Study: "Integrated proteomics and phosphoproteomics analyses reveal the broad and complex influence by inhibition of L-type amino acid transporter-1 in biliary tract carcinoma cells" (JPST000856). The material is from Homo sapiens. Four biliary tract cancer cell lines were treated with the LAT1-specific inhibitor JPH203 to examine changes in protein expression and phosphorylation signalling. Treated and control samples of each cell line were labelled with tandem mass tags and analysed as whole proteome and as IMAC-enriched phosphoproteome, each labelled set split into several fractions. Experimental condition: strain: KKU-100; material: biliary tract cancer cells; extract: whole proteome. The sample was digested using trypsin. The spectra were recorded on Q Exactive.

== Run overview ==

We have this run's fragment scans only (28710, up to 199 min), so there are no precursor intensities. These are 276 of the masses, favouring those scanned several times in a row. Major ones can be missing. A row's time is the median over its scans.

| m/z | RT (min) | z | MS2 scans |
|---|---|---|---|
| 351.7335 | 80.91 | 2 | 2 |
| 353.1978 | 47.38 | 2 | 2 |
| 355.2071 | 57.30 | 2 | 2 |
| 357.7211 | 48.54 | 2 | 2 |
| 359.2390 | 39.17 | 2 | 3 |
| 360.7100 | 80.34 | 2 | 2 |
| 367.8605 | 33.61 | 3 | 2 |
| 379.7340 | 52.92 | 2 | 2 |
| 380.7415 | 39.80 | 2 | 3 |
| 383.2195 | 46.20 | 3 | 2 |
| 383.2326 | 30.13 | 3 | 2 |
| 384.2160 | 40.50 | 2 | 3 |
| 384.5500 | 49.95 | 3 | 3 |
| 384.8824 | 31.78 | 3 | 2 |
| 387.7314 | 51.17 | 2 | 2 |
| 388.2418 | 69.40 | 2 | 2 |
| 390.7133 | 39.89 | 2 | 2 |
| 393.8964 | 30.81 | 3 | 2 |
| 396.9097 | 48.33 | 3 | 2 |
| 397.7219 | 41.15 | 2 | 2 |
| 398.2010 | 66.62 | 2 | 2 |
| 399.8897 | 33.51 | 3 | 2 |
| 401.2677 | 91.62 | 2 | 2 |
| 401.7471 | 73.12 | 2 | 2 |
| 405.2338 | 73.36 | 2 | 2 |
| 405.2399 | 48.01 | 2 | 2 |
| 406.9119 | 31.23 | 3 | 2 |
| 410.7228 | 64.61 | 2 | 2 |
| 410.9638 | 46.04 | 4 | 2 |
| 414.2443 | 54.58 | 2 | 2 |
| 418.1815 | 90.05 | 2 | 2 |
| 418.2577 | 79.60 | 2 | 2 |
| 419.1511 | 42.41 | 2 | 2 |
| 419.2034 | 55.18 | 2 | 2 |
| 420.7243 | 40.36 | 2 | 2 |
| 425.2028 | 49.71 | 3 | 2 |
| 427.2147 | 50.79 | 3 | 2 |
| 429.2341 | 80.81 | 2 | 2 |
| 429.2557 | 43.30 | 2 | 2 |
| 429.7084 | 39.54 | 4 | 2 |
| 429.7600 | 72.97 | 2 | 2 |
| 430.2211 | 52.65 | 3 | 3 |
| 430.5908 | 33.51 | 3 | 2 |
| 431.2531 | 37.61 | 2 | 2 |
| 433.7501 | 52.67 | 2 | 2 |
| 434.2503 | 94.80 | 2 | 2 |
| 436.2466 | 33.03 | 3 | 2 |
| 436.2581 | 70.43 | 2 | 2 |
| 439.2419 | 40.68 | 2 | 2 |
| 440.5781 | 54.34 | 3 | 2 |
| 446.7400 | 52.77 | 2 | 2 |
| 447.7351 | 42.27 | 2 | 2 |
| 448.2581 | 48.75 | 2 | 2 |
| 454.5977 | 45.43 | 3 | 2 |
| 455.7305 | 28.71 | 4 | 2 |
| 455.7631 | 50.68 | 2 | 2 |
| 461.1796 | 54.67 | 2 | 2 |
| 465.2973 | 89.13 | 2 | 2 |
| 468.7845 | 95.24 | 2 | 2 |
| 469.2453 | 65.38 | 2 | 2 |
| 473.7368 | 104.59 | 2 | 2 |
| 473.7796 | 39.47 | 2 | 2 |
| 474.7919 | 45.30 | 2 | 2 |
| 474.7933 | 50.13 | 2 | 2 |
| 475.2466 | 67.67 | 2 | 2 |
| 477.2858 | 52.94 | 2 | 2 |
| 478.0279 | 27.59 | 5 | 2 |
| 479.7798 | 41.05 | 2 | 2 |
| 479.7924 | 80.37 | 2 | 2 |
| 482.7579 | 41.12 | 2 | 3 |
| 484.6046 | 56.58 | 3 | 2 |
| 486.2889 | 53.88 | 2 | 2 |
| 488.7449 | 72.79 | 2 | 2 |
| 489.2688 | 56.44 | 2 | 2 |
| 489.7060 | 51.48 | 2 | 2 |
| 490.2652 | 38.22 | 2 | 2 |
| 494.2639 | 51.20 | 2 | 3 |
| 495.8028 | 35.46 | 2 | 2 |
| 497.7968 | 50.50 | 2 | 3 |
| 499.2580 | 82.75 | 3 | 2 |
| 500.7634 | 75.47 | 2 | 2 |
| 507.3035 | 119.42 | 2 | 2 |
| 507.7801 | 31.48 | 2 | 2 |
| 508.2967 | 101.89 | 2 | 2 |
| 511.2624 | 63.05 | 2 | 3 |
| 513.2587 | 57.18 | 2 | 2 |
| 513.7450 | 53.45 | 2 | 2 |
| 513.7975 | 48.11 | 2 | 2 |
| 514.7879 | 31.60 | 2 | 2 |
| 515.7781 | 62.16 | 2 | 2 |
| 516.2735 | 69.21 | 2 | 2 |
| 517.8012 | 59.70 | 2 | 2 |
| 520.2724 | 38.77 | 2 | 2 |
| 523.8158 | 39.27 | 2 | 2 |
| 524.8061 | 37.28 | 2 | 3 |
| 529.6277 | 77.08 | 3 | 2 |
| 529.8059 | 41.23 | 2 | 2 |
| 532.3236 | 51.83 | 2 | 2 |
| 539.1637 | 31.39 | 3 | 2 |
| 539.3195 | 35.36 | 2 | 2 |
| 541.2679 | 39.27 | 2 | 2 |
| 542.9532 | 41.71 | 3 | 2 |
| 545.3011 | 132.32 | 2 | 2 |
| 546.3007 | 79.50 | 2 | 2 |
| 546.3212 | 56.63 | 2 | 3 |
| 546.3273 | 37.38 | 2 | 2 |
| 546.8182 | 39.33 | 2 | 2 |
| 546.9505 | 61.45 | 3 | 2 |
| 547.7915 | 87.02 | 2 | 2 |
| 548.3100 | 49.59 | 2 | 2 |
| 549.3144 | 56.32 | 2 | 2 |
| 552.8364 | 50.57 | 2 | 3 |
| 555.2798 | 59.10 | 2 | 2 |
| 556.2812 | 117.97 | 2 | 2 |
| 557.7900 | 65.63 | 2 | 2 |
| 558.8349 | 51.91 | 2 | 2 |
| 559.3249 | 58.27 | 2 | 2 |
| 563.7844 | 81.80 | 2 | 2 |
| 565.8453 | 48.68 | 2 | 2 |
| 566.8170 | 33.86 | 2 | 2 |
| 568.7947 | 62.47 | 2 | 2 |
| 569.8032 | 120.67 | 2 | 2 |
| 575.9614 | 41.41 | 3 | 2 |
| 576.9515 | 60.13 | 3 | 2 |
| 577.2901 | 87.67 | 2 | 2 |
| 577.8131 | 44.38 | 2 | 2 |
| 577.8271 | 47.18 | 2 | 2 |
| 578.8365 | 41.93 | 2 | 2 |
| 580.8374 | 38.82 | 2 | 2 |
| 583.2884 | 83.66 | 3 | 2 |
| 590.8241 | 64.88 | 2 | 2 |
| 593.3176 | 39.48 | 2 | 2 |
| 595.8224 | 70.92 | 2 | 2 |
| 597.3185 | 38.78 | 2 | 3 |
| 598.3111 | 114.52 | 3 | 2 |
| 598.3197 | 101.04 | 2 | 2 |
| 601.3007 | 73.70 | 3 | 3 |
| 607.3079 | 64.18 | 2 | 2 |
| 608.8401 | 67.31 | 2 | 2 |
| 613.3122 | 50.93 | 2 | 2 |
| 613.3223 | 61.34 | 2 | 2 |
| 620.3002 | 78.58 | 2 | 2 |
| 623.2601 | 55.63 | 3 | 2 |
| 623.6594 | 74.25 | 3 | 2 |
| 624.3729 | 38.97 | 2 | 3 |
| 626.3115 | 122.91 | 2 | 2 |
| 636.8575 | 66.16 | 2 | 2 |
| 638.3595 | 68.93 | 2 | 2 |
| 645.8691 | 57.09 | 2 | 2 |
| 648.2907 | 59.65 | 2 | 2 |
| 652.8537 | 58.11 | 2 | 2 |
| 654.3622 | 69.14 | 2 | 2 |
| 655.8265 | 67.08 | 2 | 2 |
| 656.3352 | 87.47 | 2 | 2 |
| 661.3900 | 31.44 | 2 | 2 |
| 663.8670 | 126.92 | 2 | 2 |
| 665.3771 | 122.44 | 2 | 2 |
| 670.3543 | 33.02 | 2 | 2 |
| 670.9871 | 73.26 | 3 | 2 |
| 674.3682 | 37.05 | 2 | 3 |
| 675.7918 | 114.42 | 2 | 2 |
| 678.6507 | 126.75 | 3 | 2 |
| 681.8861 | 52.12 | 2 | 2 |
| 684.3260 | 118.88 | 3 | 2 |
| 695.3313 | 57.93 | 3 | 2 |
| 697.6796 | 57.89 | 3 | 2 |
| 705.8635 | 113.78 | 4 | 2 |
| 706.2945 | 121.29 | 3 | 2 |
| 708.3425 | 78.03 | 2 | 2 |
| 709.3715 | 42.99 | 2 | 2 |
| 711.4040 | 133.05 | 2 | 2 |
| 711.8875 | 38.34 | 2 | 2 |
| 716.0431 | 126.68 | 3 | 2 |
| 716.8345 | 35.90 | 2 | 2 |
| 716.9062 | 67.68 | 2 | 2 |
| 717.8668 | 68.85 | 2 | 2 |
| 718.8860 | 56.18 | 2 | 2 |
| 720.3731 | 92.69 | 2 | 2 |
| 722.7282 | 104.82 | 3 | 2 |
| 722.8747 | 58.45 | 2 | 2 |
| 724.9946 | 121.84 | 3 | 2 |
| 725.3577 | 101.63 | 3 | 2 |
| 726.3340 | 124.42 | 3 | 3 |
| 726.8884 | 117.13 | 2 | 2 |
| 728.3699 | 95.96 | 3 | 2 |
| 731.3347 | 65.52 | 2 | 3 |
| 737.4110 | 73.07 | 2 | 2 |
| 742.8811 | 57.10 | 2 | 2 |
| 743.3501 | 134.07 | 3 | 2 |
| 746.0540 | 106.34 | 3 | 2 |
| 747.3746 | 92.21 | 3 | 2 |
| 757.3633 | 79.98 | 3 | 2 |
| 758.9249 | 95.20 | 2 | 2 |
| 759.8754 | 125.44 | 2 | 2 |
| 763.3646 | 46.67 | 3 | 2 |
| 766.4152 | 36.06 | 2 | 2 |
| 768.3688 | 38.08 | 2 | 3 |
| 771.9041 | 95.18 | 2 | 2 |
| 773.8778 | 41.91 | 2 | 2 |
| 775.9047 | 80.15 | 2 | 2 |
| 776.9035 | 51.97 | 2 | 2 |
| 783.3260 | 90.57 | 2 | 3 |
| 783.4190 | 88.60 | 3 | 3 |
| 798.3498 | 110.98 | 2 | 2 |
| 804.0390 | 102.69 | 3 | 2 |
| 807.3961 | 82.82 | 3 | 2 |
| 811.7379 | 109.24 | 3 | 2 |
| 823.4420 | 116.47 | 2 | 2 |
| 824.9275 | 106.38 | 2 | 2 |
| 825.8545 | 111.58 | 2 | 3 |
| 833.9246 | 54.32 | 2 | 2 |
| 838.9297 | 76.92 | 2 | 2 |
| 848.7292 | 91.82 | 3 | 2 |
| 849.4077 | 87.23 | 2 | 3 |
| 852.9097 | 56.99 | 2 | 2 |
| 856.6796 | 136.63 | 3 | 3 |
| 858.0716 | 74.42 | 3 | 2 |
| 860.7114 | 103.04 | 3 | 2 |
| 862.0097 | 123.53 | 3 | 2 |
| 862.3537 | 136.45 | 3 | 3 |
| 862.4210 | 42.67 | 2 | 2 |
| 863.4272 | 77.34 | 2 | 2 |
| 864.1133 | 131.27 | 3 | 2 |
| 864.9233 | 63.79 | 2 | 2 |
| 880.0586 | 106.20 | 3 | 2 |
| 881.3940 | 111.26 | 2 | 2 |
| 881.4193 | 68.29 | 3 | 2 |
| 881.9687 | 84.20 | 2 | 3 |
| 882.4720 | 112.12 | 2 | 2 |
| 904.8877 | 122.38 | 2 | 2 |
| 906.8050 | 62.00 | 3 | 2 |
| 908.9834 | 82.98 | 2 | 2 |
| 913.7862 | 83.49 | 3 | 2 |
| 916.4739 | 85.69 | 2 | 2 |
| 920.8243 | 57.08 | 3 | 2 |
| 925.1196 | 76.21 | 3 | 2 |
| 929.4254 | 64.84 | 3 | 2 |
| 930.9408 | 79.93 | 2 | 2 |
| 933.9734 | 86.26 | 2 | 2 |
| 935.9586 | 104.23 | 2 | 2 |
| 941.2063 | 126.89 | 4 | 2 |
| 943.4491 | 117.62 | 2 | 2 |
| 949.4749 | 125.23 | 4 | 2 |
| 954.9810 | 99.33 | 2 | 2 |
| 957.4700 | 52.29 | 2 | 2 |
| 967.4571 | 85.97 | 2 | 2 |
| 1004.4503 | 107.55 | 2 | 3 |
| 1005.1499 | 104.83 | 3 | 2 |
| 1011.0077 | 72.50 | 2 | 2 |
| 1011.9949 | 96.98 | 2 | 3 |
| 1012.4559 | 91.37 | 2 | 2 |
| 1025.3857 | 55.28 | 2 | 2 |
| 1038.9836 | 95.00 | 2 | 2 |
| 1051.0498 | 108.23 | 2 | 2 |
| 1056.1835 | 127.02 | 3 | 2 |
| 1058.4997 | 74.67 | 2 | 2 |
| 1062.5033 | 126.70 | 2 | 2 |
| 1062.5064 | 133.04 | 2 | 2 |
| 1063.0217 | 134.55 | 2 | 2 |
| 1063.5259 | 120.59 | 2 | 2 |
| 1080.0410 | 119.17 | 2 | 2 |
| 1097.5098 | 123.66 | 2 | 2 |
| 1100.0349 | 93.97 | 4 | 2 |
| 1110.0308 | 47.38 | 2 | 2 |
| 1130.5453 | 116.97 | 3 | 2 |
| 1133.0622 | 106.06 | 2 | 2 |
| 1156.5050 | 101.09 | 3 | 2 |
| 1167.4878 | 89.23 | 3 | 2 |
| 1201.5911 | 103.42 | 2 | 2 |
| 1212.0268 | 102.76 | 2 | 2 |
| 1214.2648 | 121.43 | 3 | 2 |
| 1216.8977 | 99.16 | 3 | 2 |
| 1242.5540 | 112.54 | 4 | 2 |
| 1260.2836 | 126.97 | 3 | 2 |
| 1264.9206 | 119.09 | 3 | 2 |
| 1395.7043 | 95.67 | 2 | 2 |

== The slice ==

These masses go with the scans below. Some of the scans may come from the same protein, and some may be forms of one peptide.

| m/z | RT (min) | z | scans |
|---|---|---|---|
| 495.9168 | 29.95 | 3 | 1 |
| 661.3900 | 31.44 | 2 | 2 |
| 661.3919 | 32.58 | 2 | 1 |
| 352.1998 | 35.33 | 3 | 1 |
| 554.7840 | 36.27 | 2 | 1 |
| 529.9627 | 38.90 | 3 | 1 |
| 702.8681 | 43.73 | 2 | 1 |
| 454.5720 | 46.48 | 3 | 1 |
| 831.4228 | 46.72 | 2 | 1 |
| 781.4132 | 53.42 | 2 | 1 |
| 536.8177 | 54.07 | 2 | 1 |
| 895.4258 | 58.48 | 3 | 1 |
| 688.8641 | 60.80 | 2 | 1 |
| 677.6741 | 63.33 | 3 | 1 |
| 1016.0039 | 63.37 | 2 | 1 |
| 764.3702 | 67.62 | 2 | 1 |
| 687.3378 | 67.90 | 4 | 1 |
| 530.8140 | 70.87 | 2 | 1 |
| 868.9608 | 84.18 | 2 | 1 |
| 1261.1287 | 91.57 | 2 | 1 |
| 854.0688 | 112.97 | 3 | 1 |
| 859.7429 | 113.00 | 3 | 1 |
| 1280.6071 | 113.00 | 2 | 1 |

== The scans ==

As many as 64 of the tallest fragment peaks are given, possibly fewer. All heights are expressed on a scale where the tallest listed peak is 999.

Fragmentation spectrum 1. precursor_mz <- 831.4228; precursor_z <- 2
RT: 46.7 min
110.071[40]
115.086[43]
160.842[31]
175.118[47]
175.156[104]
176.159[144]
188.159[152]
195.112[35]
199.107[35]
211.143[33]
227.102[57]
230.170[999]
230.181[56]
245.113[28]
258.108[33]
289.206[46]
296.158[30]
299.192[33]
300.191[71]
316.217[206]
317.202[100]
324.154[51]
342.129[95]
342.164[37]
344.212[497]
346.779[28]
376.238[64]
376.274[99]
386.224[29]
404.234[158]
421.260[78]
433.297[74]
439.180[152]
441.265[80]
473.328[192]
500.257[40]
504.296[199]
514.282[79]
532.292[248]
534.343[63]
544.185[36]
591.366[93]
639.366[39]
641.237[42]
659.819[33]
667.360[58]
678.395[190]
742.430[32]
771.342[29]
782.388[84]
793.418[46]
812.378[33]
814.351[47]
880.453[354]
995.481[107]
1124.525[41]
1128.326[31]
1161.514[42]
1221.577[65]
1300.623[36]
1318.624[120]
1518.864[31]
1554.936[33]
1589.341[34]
Putative IDs:
1. (+229.16)-NPPEN(+0.98)SDSGTGK(+229.16) 0.99
Fragment assignments: y(1) = 376.274, y(2) = 433.297, y(3) = 534.343, y(4) = 591.366, y(5) = 678.395, y(6) = 793.418, y(7) = 880.453, y(8) = 995.481, y(9) = 1124.525, y(10) = 1221.577, y(11) = 1318.624, y(11)(2+) = 659.819, b(1) = 344.212, b(2) = 441.265, b(4) = 667.360, b(5) = 782.388, y(11)-18 = 1300.623, a(1) = 316.217, a(4) = 639.366, internal PPE = 324.154, internal PEN(+0.98) = 342.129, internal PPEN(+0.98) = 439.180, internal PEN(+0.98)SD = 544.185, internal PPEN(+0.98)SD = 641.237, intact tag = 230.170

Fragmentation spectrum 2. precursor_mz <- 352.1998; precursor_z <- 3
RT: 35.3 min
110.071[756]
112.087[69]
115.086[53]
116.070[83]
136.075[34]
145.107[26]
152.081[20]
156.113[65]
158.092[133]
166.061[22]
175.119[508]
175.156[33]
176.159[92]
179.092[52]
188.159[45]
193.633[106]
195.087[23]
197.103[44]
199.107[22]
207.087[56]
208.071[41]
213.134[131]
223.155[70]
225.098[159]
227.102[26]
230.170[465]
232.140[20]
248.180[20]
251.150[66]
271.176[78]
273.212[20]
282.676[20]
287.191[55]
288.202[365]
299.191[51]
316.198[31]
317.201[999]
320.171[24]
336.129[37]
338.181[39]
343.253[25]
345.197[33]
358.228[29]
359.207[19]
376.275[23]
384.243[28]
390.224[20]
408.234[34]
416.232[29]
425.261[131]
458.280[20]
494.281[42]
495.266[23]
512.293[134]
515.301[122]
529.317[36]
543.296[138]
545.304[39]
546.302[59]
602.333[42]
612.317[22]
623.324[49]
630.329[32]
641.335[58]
Putative IDs:
1. (+229.16)-SPESHLR 0.99
Fragment assignments: y(1) = 175.119, y(2) = 288.202, y(3) = 425.261, y(3)(2+) = 213.134, y(4) = 512.293, y(5) = 641.335, b(1) = 317.201, b(3) = 543.296, b(4) = 630.329, y(1)-17 = 158.092, y(2)-17 = 271.176, y(3)-17 = 408.234, y(4)-18 = 494.281, y(4)-17 = 495.266, y(5)-18 = 623.324, b(4)-18 = 612.317, a(3) = 515.301, a(4) = 602.333, internal SH-28 = 197.103, internal PE-28 = 199.107, internal SH-18 = 207.087, internal HL-28 = 223.155, internal SH = 225.098, internal PE = 227.102, internal HL = 251.150, internal SHL-18 = 320.171, internal SHL = 338.181, imm. H = 110.071, imm. R-17 = 112.087, intact tag = 230.170

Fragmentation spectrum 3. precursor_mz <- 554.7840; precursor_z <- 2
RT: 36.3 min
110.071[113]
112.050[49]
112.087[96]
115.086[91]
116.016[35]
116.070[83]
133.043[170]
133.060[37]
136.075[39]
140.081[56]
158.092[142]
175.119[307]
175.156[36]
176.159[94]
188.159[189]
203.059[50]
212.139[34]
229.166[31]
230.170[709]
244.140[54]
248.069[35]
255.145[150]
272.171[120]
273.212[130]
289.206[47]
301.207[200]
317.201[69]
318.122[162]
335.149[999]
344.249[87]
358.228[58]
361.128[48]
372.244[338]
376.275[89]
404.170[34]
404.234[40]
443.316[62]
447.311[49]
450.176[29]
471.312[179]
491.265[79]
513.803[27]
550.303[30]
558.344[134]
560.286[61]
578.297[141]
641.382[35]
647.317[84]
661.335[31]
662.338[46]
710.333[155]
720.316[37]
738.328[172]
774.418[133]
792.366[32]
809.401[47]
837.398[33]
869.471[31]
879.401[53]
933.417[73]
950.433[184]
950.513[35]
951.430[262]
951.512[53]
Putative IDs:
1. (+229.16)-SSSSC(+57.02)VPR 0.99
Fragment assignments: y(1) = 175.119, y(2) = 272.171, y(7) = 792.366, b(1) = 317.201, b(2) = 404.234, b(3) = 491.265, b(4) = 578.297, b(5) = 738.328, b(6) = 837.398, y(1)-17 = 158.092, y(2)-17 = 255.145, b(4)-18 = 560.286, b(5)-18 = 720.316, a(1) = 289.206, a(4) = 550.303, a(5) = 710.333, a(6) = 809.401, imm. R-17 = 112.087, imm. C(cam) = 133.043, intact tag = 230.170

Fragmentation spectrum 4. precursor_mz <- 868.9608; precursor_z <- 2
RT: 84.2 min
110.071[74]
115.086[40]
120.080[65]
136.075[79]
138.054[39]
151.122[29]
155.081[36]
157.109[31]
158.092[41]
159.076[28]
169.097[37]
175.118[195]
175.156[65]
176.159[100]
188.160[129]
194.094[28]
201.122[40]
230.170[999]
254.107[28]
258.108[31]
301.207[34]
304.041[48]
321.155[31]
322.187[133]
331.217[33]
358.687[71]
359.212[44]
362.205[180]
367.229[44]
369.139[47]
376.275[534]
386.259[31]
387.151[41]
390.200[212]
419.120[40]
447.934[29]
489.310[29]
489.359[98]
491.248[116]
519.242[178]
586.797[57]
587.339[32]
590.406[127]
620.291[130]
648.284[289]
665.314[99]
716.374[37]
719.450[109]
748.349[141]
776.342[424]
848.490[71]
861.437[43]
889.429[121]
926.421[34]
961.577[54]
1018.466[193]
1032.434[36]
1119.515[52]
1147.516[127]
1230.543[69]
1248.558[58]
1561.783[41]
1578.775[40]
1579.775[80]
Putative IDs:
1. (+229.16)-C(+57.02)EEQLEETIK(+229.16) 0.99
Fragment assignments: y(1) = 376.275, y(2) = 489.359, y(3) = 590.406, y(4) = 719.450, y(5) = 848.490, y(6) = 961.577, b(1) = 390.200, b(2) = 519.242, b(3) = 648.284, b(4) = 776.342, b(5) = 889.429, b(6) = 1018.466, b(7) = 1147.516, b(8) = 1248.558, b(8)-18 = 1230.543, a(1) = 362.205, a(2) = 491.248, a(3) = 620.291, a(4) = 748.349, a(5) = 861.437, a(7) = 1119.515, internal EQ = 258.108, internal EEQ-18 = 369.139, internal EEQ = 387.151, intact tag = 230.170

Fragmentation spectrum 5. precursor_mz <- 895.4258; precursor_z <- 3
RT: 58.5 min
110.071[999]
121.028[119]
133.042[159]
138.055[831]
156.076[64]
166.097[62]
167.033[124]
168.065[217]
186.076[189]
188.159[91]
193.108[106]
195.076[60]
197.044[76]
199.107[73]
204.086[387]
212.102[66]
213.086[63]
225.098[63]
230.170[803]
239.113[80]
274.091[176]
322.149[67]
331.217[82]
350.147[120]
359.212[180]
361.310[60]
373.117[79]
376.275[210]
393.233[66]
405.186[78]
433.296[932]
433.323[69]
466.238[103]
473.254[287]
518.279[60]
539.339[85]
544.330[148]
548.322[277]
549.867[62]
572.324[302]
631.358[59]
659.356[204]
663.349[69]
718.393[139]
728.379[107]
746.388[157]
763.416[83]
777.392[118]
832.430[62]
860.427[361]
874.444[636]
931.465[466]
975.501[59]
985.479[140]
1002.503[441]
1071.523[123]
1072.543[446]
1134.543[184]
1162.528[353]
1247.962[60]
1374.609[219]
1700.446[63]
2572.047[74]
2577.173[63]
Putative IDs:
1. (+229.16)-ENVSSNAAC(+57.02)PDHTPTPNDDGK(+229.16) 0.99
Fragment assignments: y(1) = 376.275, y(2) = 433.296, y(3) = 548.322, y(4) = 663.349, y(5) = 777.392, y(6) = 874.444, y(8) = 1072.543, b(1) = 359.212, b(2) = 473.254, b(3) = 572.324, b(4) = 659.356, b(5) = 746.388, b(6) = 860.427, b(7) = 931.465, b(8) = 1002.503, b(9) = 1162.528, b(11) = 1374.609, b(5)-18 = 728.379, b(8)-17 = 985.479, a(1) = 331.217, a(3) = 544.330, a(4) = 631.358, a(5) = 718.393, a(6) = 832.430, a(9) = 1134.543, internal TP = 199.107, internal PN = 212.102, internal PD = 213.086, internal HT = 239.113, internal PDH = 350.147, internal C(+57.02)PD = 373.117, imm. H = 110.071, imm. C(cam) = 133.042, intact tag = 230.170

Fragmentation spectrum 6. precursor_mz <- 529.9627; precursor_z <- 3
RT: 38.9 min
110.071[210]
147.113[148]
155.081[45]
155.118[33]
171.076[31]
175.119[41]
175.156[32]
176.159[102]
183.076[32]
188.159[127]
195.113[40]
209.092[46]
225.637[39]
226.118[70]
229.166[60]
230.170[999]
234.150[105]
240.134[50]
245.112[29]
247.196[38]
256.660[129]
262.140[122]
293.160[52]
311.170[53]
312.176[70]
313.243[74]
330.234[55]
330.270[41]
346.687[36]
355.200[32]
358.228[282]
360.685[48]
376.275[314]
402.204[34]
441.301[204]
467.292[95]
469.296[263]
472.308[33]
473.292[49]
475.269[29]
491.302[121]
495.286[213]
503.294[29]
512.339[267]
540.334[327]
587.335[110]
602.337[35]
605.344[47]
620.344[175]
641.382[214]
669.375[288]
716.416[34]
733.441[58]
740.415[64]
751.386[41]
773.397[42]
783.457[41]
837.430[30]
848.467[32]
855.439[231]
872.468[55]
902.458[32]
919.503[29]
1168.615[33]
Putative IDs:
1. (+229.16)-LYYEGLQ(+0.98)DK(+229.16) 0.98
Fragment assignments: y(1) = 376.275, y(2) = 491.302, y(3) = 620.344, y(4) = 733.441, y(6) = 919.503, b(3) = 669.375, b(5) = 855.439, y(2)-18 = 473.292, y(3)-18 = 602.337, y(4)-17 = 716.416, y(6)-17 = 902.458, b(5)-18 = 837.430, a(3) = 641.382, intact tag = 230.170

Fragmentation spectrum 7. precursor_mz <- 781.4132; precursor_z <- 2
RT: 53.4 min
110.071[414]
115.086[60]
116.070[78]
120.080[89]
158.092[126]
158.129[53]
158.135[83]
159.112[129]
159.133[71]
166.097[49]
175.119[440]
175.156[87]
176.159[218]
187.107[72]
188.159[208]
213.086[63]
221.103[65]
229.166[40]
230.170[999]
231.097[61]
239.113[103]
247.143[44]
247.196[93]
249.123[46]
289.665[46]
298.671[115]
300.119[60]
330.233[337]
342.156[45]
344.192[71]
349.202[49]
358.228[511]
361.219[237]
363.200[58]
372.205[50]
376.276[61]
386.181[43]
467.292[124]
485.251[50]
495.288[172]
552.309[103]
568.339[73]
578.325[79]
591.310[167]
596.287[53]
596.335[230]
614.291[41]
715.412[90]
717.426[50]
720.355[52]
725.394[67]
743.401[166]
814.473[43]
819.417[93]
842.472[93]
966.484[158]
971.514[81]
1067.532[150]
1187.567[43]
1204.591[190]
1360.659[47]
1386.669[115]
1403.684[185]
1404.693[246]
Putative IDs:
1. (+229.16)-QHTFVETESVR 0.99
Fragment assignments: y(1) = 175.119, y(3) = 361.219, y(5) = 591.310, y(6) = 720.355, y(7) = 819.417, y(8) = 966.484, y(9) = 1067.532, y(10) = 1204.591, b(1) = 358.228, b(2) = 495.288, b(3) = 596.335, b(4) = 743.401, b(5) = 842.472, b(6) = 971.514, y(1)-17 = 158.092, y(3)-17 = 344.192, y(10)-17 = 1187.567, b(3)-18 = 578.325, b(4)-18 = 725.394, a(1) = 330.233, a(2) = 467.292, a(3) = 568.339, a(4) = 715.412, a(5) = 814.473, internal SV-28 = 159.112, internal SV = 187.107, internal ET-18 = 213.086, internal HT-18 = 221.103, internal ET = 231.097, internal HT = 239.113, internal FV = 247.143, internal TF = 249.123, internal HTF = 386.181, internal HTFV = 485.251, imm. H = 110.071, imm. F = 120.080, intact tag = 230.170

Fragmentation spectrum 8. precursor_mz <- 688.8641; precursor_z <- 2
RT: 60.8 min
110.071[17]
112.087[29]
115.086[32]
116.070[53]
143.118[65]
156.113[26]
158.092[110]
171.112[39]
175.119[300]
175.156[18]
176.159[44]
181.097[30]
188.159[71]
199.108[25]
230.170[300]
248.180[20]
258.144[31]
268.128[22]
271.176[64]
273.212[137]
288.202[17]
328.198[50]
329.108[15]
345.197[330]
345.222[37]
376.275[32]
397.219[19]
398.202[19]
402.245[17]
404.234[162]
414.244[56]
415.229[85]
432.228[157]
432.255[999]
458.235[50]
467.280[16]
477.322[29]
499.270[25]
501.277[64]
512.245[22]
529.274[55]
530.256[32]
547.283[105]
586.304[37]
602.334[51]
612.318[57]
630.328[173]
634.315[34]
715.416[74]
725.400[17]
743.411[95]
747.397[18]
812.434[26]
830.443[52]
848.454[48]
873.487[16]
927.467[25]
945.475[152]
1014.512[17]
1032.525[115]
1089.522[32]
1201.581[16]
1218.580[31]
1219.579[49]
Putative IDs:
1. (+229.16)-DSPTLSN(+0.98)SGIR 0.99
Fragment assignments: y(1) = 175.119, y(2) = 288.202, y(3) = 345.222, y(4) = 432.255, y(5) = 547.283, y(6) = 634.315, y(7) = 747.397, y(8) = 848.454, b(1) = 345.197, b(2) = 432.228, b(4) = 630.328, b(5) = 743.411, b(6) = 830.443, b(7) = 945.475, b(9) = 1089.522, y(1)-17 = 158.092, y(2)-17 = 271.176, y(3)-17 = 328.198, y(4)-18 = 414.244, y(4)-17 = 415.229, y(5)-17 = 530.256, b(4)-18 = 612.318, b(5)-18 = 725.400, b(6)-18 = 812.434, b(7)-18 = 927.467, a(2) = 404.234, a(4) = 602.334, a(5) = 715.416, internal GI-28 = 143.118, internal GI = 171.112, internal PT-18 = 181.097, internal PT = 199.108, internal SGI = 258.144, imm. R-17 = 112.087, intact tag = 230.170

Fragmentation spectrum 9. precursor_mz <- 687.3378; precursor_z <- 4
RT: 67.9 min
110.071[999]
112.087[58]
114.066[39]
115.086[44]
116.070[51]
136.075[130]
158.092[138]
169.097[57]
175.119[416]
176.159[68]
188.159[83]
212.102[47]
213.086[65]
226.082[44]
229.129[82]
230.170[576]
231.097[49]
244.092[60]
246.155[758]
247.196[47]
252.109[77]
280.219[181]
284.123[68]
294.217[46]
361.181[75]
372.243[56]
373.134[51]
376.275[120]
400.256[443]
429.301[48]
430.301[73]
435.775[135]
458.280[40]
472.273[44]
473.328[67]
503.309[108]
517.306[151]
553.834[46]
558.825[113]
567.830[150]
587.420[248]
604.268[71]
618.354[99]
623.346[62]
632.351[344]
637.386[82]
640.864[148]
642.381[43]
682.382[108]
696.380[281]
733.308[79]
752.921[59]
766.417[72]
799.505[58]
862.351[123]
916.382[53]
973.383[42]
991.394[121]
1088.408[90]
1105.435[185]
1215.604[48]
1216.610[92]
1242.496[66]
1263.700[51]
Putative IDs:
1. (+229.16)-K(+229.16)PDAYTEQLHNEEENEDAR 0.99
Fragment assignments: y(1) = 175.119, y(2) = 246.155, y(3) = 361.181, y(5) = 604.268, y(6) = 733.308, y(7) = 862.351, y(8) = 991.394, y(9) = 1105.435, y(10) = 1242.496, b(1)(2+) = 294.217, b(3) = 799.505, b(3)(2+) = 400.256, b(4)(2+) = 435.775, b(5)(2+) = 517.306, b(6)(2+) = 567.830, b(7) = 1263.700, b(7)(2+) = 632.351, b(8)(2+) = 696.380, b(9)(2+) = 752.921, y(1)-17 = 158.092, y(2)-17 = 229.129, y(8)-18 = 973.383, y(9)-17 = 1088.408, b(6)-18(2+) = 558.825, b(7)-18(2+) = 623.346, internal PD = 213.086, internal NE-18 = 226.082, internal TE = 231.097, internal NE = 244.092, internal HN = 252.109, internal PDA = 284.123, internal NEE = 373.134, imm. H = 110.071, imm. R-17 = 112.087, imm. Y = 136.075, intact tag = 230.170

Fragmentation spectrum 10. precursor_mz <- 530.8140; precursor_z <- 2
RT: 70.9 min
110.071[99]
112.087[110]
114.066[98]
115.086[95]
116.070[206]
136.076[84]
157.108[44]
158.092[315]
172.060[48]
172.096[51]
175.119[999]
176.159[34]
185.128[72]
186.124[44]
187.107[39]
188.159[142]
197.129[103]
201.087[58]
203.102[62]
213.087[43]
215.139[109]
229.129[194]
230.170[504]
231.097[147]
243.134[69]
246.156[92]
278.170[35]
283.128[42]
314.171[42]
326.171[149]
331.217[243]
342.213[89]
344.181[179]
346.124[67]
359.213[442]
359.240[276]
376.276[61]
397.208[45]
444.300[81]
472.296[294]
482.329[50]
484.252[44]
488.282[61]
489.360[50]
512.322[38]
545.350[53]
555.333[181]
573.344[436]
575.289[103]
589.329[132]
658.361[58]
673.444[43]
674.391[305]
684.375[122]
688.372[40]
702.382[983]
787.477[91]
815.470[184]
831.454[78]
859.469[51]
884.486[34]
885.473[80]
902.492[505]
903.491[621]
Putative IDs:
1. (+229.16)-ELTELAR 0.90
Fragment assignments: y(1) = 175.119, y(2) = 246.156, y(3) = 359.240, y(4) = 488.282, y(5) = 589.329, b(1) = 359.213, b(2) = 472.296, b(3) = 573.344, b(4) = 702.382, b(5) = 815.470, y(1)-18 = 157.108, y(1)-17 = 158.092, y(2)-17 = 229.129, y(3)-17 = 342.213, b(3)-18 = 555.333, b(4)-18 = 684.375, a(1) = 331.217, a(2) = 444.300, a(3) = 545.350, a(4) = 674.391, a(5) = 787.477, internal LA = 185.128, internal LT-18 = 197.129, internal TE-28 = 203.102, internal TE-18 = 213.087, internal LT = 215.139, internal TE = 231.097, internal EL = 243.134, internal ELA = 314.171, internal LTE-18 = 326.171, internal LTE = 344.181, imm. R-17 = 112.087, intact tag = 230.170

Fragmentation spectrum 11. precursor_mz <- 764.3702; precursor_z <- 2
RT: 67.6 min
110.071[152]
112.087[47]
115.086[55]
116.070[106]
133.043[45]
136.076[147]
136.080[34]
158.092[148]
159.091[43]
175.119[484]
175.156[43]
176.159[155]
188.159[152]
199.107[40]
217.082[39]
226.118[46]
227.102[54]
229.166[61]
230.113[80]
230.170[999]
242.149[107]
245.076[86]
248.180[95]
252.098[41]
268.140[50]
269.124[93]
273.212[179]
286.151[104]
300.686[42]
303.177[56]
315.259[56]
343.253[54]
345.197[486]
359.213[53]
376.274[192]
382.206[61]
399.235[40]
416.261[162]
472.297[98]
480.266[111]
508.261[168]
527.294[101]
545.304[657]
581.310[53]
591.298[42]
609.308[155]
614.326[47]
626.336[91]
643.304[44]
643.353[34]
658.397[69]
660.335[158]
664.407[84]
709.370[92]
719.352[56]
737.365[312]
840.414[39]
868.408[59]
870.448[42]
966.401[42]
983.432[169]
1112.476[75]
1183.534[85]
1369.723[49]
Putative IDs:
1. (+229.16)-DYTQMN(+0.98)ELQR 0.99
Fragment assignments: y(1) = 175.119, y(2) = 303.177, y(3) = 416.261, y(4) = 545.304, y(5) = 660.335, y(9) = 1183.534, b(1) = 345.197, b(2) = 508.261, b(3) = 609.308, b(4) = 737.365, b(5) = 868.408, b(6) = 983.432, b(7) = 1112.476, y(1)-17 = 158.092, y(2)-17 = 286.151, y(3)-17 = 399.235, y(4)-18 = 527.294, y(5)-17 = 643.304, b(3)-18 = 591.298, b(4)-18 = 719.352, b(6)-17 = 966.401, a(2) = 480.266, a(3) = 581.310, a(4) = 709.370, a(5) = 840.414, internal N(+0.98)E-28 = 217.082, internal TQ = 230.113, internal LQ = 242.149, internal N(+0.98)E = 245.076, imm. R-17 = 112.087, imm. Y = 136.076, intact tag = 230.170

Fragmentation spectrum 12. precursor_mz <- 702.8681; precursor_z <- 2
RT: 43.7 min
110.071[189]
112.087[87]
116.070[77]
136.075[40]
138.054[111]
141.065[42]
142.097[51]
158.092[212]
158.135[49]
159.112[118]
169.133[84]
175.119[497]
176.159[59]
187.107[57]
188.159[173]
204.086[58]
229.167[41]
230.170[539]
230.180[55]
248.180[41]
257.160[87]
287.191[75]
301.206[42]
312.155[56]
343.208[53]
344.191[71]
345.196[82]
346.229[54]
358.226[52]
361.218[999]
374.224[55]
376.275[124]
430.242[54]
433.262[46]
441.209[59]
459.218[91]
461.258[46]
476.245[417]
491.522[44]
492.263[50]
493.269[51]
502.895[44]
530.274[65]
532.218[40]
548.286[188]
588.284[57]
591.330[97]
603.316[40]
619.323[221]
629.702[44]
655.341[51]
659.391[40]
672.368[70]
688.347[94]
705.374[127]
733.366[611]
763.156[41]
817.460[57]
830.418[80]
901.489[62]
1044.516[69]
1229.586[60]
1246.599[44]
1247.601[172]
Putative IDs:
1. (+229.16)-GSSSANPVN(+0.98)SVR 0.99
Fragment assignments: y(1) = 175.119, y(3) = 361.218, y(4) = 476.245, y(6) = 672.368, b(1) = 287.191, b(2) = 374.224, b(3) = 461.258, b(4) = 548.286, b(5) = 619.323, b(6) = 733.366, b(7) = 830.418, b(9) = 1044.516, y(1)-17 = 158.092, y(2)-17 = 257.160, y(3)-18 = 343.208, y(3)-17 = 344.191, y(4)-17 = 459.218, y(6)-17 = 655.341, b(4)-18 = 530.274, a(2) = 346.229, a(3) = 433.262, a(5) = 591.330, a(6) = 705.374, internal SV-28 = 159.112, internal SV = 187.107, internal PVN(+0.98) = 312.155, imm. R-17 = 112.087, intact tag = 230.170

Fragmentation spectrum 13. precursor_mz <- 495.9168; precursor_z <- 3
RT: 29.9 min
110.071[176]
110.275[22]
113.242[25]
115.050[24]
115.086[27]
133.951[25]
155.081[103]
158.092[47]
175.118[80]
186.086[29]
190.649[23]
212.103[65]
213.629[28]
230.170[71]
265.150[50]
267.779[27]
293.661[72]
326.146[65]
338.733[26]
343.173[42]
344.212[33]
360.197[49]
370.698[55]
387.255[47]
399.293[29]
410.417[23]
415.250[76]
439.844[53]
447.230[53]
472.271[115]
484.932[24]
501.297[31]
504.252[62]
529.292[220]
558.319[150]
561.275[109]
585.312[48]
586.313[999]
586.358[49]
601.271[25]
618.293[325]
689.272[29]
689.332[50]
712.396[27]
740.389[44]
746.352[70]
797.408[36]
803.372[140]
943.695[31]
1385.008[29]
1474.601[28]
Putative IDs:
1. (+229.16)-GGAGGGPGGAGGGSGQR 0.99
Fragment assignments: y(1) = 175.118, y(3) = 360.197, y(4) = 447.230, y(5) = 504.252, y(6) = 561.275, y(7) = 618.293, y(8) = 689.332, y(9) = 746.352, y(10) = 803.372, b(2) = 344.212, b(3) = 415.250, b(4) = 472.271, b(5) = 529.292, b(6) = 586.313, b(8) = 740.389, b(9) = 797.408, y(1)-17 = 158.092, y(3)-17 = 343.173, y(7)-17 = 601.271, a(3) = 387.255, a(5) = 501.297, a(6) = 558.319, a(8) = 712.396, internal GG = 115.050, internal GP = 155.081, internal GQ = 186.086, internal GGP = 212.103, intact tag = 230.170

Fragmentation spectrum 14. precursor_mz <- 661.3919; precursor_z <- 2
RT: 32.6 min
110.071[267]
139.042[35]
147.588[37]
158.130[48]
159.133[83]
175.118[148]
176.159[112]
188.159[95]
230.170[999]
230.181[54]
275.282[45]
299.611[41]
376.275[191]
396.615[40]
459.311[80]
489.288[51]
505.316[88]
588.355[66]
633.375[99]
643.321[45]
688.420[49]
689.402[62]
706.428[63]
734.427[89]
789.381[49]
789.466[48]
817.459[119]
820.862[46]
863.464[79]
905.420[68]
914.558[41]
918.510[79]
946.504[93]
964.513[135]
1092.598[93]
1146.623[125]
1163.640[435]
Putative IDs:
1. (+229.16)-KTETQEK(+229.16) 0.50
2. K(+229.16)TETQEK(+229.16) 0.45
The doubt is over which residue is modified.
Fragment assignments, assuming the first: y(1) = 376.275, y(2) = 505.316, y(3) = 633.375, y(4) = 734.427, y(5) = 863.464, y(6) = 964.513, b(2) = 459.311, b(3) = 588.355, b(4) = 689.402, b(5) = 817.459, b(6) = 946.504, a(5) = 789.466, a(6) = 918.510, intact tag = 230.170

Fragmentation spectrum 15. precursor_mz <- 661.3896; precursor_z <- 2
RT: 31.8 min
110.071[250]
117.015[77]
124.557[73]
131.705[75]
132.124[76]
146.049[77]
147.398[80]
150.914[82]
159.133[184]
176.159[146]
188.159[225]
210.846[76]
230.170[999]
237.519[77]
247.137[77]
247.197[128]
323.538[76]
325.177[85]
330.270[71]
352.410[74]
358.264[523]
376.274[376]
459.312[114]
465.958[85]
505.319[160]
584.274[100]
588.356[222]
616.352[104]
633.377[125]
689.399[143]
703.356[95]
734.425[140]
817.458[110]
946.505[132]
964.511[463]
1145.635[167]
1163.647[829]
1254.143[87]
Putative IDs:
1. (+229.16)-KTETQEK(+229.16) 0.80
2. K(+229.16)TETQEK(+229.16) 0.10
The doubt is over which residue is modified.
Fragment assignments, assuming the first: y(1) = 376.274, y(2) = 505.319, y(3) = 633.377, y(4) = 734.425, y(6) = 964.511, b(1) = 358.264, b(2) = 459.312, b(3) = 588.356, b(4) = 689.399, b(5) = 817.458, b(6) = 946.505, y(3)-17 = 616.352, a(1) = 330.270, intact tag = 230.170

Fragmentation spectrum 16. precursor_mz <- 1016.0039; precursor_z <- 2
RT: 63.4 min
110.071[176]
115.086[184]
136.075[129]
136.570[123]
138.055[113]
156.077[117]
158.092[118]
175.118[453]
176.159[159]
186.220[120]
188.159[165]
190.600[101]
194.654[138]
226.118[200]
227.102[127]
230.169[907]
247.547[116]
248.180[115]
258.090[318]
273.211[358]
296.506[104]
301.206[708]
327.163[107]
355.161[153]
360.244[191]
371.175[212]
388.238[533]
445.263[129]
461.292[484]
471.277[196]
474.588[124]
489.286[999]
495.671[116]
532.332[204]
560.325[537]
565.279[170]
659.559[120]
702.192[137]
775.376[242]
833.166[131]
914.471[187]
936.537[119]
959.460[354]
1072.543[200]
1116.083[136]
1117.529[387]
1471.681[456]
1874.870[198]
Putative IDs:
1. (+229.16)-ASTAPGAEASPSPC(+57.02)ITER 0.90
Fragment assignments: y(1) = 175.118, y(6) = 775.376, y(8) = 959.460, y(10) = 1117.529, y(14) = 1471.681, b(1) = 301.206, b(2) = 388.238, b(3) = 489.286, b(4) = 560.325, b(8) = 914.471, b(10) = 1072.543, y(1)-17 = 158.092, b(3)-18 = 471.277, a(1) = 273.211, a(2) = 360.244, a(3) = 461.292, a(4) = 532.332, internal APG = 226.118, internal PC(+57.02) = 258.090, internal TAPG = 327.163, internal PGAE = 355.161, internal PC(+57.02)I = 371.175, intact tag = 230.169

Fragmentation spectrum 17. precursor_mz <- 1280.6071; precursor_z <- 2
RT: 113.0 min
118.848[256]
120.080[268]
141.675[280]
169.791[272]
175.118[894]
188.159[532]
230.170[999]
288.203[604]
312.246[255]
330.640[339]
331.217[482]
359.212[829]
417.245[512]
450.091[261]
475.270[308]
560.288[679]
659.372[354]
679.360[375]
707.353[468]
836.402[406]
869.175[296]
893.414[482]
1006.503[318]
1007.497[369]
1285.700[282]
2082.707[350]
Putative IDs:
1. (+229.16)-EGSGFEGLDSSTASSMELEELR 0.90
Fragment assignments: y(1) = 175.118, y(2) = 288.203, y(3) = 417.245, y(5) = 659.372, b(1) = 359.212, b(4) = 560.288, b(5) = 707.353, b(6) = 836.402, b(7) = 893.414, b(8) = 1006.503, a(1) = 331.217, a(3) = 475.270, a(5) = 679.360, imm. F = 120.080, intact tag = 230.170

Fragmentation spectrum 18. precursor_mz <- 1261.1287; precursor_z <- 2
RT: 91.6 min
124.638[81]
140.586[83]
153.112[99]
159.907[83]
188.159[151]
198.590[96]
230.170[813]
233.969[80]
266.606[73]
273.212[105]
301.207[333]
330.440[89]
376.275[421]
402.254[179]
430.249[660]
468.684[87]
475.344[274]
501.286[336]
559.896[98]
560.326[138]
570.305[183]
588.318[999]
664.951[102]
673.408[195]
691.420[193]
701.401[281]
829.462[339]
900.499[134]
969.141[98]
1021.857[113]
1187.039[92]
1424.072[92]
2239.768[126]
Putative IDs:
1. (+229.16)-AEASIQAGAGDGEWEESEVK(+229.16) 0.99
Fragment assignments: y(1) = 376.275, y(2) = 475.344, y(4) = 691.420, b(1) = 301.207, b(2) = 430.249, b(3) = 501.286, b(4) = 588.318, b(5) = 701.401, b(6) = 829.462, b(7) = 900.499, y(4)-18 = 673.408, b(4)-18 = 570.305, a(1) = 273.212, a(2) = 402.254, a(4) = 560.326, intact tag = 230.170

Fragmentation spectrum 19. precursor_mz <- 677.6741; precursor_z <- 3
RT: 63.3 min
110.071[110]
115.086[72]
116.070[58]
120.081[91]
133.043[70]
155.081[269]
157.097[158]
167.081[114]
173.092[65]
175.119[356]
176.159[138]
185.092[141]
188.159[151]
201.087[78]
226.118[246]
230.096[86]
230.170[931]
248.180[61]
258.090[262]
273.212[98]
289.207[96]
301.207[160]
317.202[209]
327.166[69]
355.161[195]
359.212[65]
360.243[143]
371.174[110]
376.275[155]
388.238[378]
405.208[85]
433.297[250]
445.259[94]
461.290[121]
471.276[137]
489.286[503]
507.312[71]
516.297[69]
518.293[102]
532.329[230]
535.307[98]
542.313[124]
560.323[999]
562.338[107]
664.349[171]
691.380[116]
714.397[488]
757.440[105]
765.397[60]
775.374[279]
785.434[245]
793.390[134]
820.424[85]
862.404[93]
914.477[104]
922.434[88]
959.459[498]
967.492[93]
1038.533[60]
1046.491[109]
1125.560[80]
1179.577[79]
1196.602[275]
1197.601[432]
The same neutral mass as scan 16, at another charge and at about the same time. Recurring here: that scan's b(1), b(2), b(3), b(4), b(8), y(1), y(6) and y(8).
Putative IDs:
1. (+229.16)-ASTAPGAEASPSPC(+57.02)ITER 0.99
Fragment assignments: y(1) = 175.119, y(3) = 405.208, y(4) = 518.293, y(6) = 775.374, y(7) = 862.404, y(8) = 959.459, y(9) = 1046.491, b(1) = 301.207, b(2) = 388.238, b(3) = 489.286, b(4) = 560.323, b(6) = 714.397, b(7) = 785.434, b(8) = 914.477, b(3)-18 = 471.276, b(4)-18 = 542.313, a(1) = 273.212, a(2) = 360.243, a(3) = 461.290, a(4) = 532.329, a(7) = 757.440, internal PG = 155.081, internal SP-28 = 157.097, internal SP-18 = 167.081, internal TA = 173.092, internal SP = 185.092, internal AE = 201.087, internal APG = 226.118, internal PC(+57.02)-28 = 230.096, internal PC(+57.02) = 258.090, internal TAPG = 327.166, internal PGAE = 355.161, internal PC(+57.02)I = 371.174, imm. C(cam) = 133.043, intact tag = 230.170

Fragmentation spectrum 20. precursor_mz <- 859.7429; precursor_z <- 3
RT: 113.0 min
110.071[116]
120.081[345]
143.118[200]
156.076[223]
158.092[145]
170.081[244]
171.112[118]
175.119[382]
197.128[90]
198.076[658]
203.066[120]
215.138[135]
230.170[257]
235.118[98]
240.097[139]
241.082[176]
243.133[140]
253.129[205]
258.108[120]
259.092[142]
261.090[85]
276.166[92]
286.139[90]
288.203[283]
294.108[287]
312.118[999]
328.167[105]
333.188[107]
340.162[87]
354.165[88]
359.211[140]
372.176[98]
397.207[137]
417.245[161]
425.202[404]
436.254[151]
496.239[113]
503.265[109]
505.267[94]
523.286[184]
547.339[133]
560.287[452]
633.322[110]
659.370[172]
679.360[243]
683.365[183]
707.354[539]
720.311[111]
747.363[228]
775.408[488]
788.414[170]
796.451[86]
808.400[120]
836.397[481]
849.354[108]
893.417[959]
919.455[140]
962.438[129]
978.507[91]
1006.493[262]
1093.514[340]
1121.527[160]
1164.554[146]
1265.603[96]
Putative IDs:
1. (+229.16)-EGSGFEGLDSSTASSM(+15.99)ELEELR at M+1 0.90
Fragment assignments: y(1) = 175.119, y(2) = 288.203, y(3) = 417.245, y(5) = 659.370, y(6) = 788.414, b(1) = 359.211, b(3) = 503.265, b(4) = 560.287, b(5) = 707.354, b(6) = 836.397, b(7) = 893.417, b(8) = 1006.493, b(9) = 1121.527, y(1)-17 = 158.092, a(5) = 679.360, a(6) = 808.400, a(8) = 978.507, internal GLD = 286.139, internal ELE-18 = 354.165, internal ELE = 372.176, imm. F = 120.081, intact tag = 230.170

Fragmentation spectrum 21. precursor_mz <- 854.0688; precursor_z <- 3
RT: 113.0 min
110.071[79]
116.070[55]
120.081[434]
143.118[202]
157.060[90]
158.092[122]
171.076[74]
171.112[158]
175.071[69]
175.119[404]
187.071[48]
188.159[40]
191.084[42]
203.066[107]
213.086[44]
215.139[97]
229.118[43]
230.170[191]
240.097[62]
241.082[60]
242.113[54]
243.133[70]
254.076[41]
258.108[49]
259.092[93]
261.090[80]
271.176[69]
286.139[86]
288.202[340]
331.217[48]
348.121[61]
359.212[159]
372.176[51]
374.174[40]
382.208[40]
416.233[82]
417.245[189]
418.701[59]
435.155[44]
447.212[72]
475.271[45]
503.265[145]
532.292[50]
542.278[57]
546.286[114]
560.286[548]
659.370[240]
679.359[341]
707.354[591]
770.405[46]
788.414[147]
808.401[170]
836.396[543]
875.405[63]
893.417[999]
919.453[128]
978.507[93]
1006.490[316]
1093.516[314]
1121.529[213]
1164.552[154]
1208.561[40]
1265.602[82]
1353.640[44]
The same neutral mass as scan 17, at another charge and at about the same time. Recurring here: scan 17's b(4), b(5), b(6), b(7), y(1), y(2), y(3) and y(5).
Putative IDs:
1. (+229.16)-EGSGFEGLDSSTASSMELEELR 0.99
Fragment assignments: y(1) = 175.119, y(2) = 288.202, y(3) = 417.245, y(4) = 546.286, y(5) = 659.370, y(6) = 788.414, y(7) = 919.453, y(9) = 1093.516, y(10) = 1164.552, y(11) = 1265.602, b(1) = 359.212, b(2) = 416.233, b(3) = 503.265, b(4) = 560.286, b(5) = 707.354, b(6) = 836.396, b(7) = 893.417, b(9) = 1121.529, b(10) = 1208.561, y(1)-17 = 158.092, y(2)-17 = 271.176, y(6)-18 = 770.405, b(4)-18 = 542.278, b(7)-18 = 875.405, a(1) = 331.217, a(3) = 475.271, a(4) = 532.292, a(5) = 679.359, a(6) = 808.401, internal GL-28 = 143.118, internal SS-18 = 157.060, internal GL = 171.112, internal SS = 175.071, internal EG = 187.071, internal DS = 203.066, internal EL-28 = 215.139, internal LD = 229.118, internal EE-18 = 241.082, internal EL = 243.133, internal EE = 259.092, internal ME = 261.090, internal GLD = 286.139, internal SME = 348.121, internal ELE = 372.176, internal MEL = 374.174, internal SSME = 435.155, imm. F = 120.081, intact tag = 230.170

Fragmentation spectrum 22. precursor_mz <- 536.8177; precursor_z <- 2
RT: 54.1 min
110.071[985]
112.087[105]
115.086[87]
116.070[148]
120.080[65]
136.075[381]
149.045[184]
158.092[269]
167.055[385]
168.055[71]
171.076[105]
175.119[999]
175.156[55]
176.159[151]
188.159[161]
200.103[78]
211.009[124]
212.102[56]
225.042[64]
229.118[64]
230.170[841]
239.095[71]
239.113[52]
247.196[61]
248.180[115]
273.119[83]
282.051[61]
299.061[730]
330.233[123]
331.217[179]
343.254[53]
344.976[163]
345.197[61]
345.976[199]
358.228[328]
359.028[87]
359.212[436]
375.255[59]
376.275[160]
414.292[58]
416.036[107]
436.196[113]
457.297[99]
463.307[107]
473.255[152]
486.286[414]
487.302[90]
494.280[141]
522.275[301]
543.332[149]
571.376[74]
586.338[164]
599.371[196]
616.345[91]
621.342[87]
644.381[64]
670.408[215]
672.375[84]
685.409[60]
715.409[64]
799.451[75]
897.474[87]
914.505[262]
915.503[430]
Putative IDs:
1. (+229.16)-QVEVNVR 0.90
Fragment assignments: y(1) = 175.119, y(4) = 487.302, y(5) = 616.345, y(6) = 715.409, b(1) = 358.228, b(2) = 457.297, b(3) = 586.338, b(4) = 685.409, b(5) = 799.451, y(1)-17 = 158.092, a(1) = 330.233, imm. R-17 = 112.087, intact tag = 230.170

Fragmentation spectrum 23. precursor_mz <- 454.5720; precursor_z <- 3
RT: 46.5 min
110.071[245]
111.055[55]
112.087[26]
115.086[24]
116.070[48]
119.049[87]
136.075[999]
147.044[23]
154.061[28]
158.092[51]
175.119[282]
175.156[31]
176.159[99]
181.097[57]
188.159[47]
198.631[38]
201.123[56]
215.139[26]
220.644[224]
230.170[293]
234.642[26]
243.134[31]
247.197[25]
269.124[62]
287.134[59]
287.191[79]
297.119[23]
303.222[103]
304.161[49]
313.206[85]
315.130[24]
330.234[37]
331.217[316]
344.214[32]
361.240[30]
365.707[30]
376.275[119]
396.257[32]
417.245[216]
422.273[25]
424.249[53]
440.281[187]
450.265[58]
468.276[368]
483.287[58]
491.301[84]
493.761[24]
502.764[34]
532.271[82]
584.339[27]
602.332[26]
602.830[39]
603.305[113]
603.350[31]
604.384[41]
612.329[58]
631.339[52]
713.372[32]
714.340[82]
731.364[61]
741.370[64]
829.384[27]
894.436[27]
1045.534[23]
Putative IDs:
1. (+229.16)-THYQADIER 0.99
Fragment assignments: y(1) = 175.119, y(2) = 304.161, y(3) = 417.245, y(4) = 532.271, y(5) = 603.305, y(6) = 731.364, y(7) = 894.436, b(1) = 331.217, b(2) = 468.276, b(2)(2+) = 234.642, b(3) = 631.339, y(1)-17 = 158.092, y(2)-17 = 287.134, y(6)-17 = 714.340, b(2)-18 = 450.265, a(1) = 303.222, a(2) = 440.281, a(3) = 603.350, internal IE-28 = 215.139, internal IE = 243.134, internal QAD = 315.130, imm. H = 110.071, imm. R-17 = 112.087, imm. Y = 136.075, intact tag = 230.170

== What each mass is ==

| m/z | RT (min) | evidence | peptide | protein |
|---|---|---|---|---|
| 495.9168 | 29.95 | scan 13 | (+229.16)-GGAGGGPGGAGGGSGQR | PACS1 |
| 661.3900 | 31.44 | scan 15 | (+229.16)-KTETQEK(+229.16) (site uncertain) | TMSB4X (or a close relative) |
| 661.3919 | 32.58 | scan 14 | (+229.16)-KTETQEK(+229.16) (site uncertain) | TMSB4X (or a close relative) |
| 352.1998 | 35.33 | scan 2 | (+229.16)-SPESHLR | UPF2 |
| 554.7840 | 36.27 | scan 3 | (+229.16)-SSSSC(+57.02)VPR | PACS1 |
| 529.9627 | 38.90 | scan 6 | (+229.16)-LYYEGLQ(+0.98)DK(+229.16) | HGS |
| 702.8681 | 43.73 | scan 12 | (+229.16)-GSSSANPVN(+0.98)SVR | KIF2C |
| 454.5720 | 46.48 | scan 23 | (+229.16)-THYQADIER | ACSL3 |
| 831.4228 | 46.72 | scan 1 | (+229.16)-NPPEN(+0.98)SDSGTGK(+229.16) | EIF5 |
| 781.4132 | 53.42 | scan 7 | (+229.16)-QHTFVETESVR | ARCN1 |
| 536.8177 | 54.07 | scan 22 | (+229.16)-QVEVNVR | HGS |
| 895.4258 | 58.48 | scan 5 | (+229.16)-ENVSSNAAC(+57.02)PDHTPTPNDDGK(+229.16) | GOLGA5 |
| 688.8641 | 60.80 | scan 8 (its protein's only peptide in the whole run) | (+229.16)-DSPTLSN(+0.98)SGIR | ATP13A1 (rests on one peptide) |
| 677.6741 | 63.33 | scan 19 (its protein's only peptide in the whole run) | (+229.16)-ASTAPGAEASPSPC(+57.02)ITER | ARL6IP4 (rests on one peptide) |
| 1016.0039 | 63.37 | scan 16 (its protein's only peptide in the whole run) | (+229.16)-ASTAPGAEASPSPC(+57.02)ITER | ARL6IP4 (rests on one peptide) |
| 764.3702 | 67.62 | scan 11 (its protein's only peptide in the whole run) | (+229.16)-DYTQMN(+0.98)ELQR | GPX1 (rests on one peptide) |
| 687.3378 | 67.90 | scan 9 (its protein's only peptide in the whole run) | (+229.16)-K(+229.16)PDAYTEQLHNEEENEDAR | TMEM9 (rests on one peptide) |
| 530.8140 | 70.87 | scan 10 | (+229.16)-ELTELAR | ACSL3 |
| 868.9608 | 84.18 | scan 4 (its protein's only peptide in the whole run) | (+229.16)-C(+57.02)EEQLEETIK(+229.16) | MACROH2A2 (rests on one peptide) |
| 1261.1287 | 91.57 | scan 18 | (+229.16)-AEASIQAGAGDGEWEESEVK(+229.16) | AHNAK |
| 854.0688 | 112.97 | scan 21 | (+229.16)-EGSGFEGLDSSTASSMELEELR | GOLGA5 |
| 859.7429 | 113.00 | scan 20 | (+229.16)-EGSGFEGLDSSTASSM(+15.99)ELEELR at M+1 | GOLGA5 |
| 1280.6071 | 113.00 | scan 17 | (+229.16)-EGSGFEGLDSSTASSMELEELR | GOLGA5 |

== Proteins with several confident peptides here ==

- Scans 3 and 13: 2 peptides of Phosphofurin acidic cluster sorting protein 1 (PACS1, Q6VY07). These scans cover residues 5-21 and 112-119 of its 963 residues.
- Scans 5, 17, 20 and 21: 2 peptides of Golgin subfamily A member 5 (GOLGA5, Q8TBA6). These scans cover residues 200-220 and 451-472 of its 731 residues.
- Scans 6 and 22: 2 peptides of Hepatocyte growth factor-regulated tyrosine kinase substrate (HGS, O14964). These scans cover residues 99-105 and 465-473 of its 777 residues.
- Scans 10 and 23: 2 peptides of Fatty acid CoA ligase Acsl3 (ACSL3, O95573). These scans cover residues 631-637 and 707-715 of its 720 residues.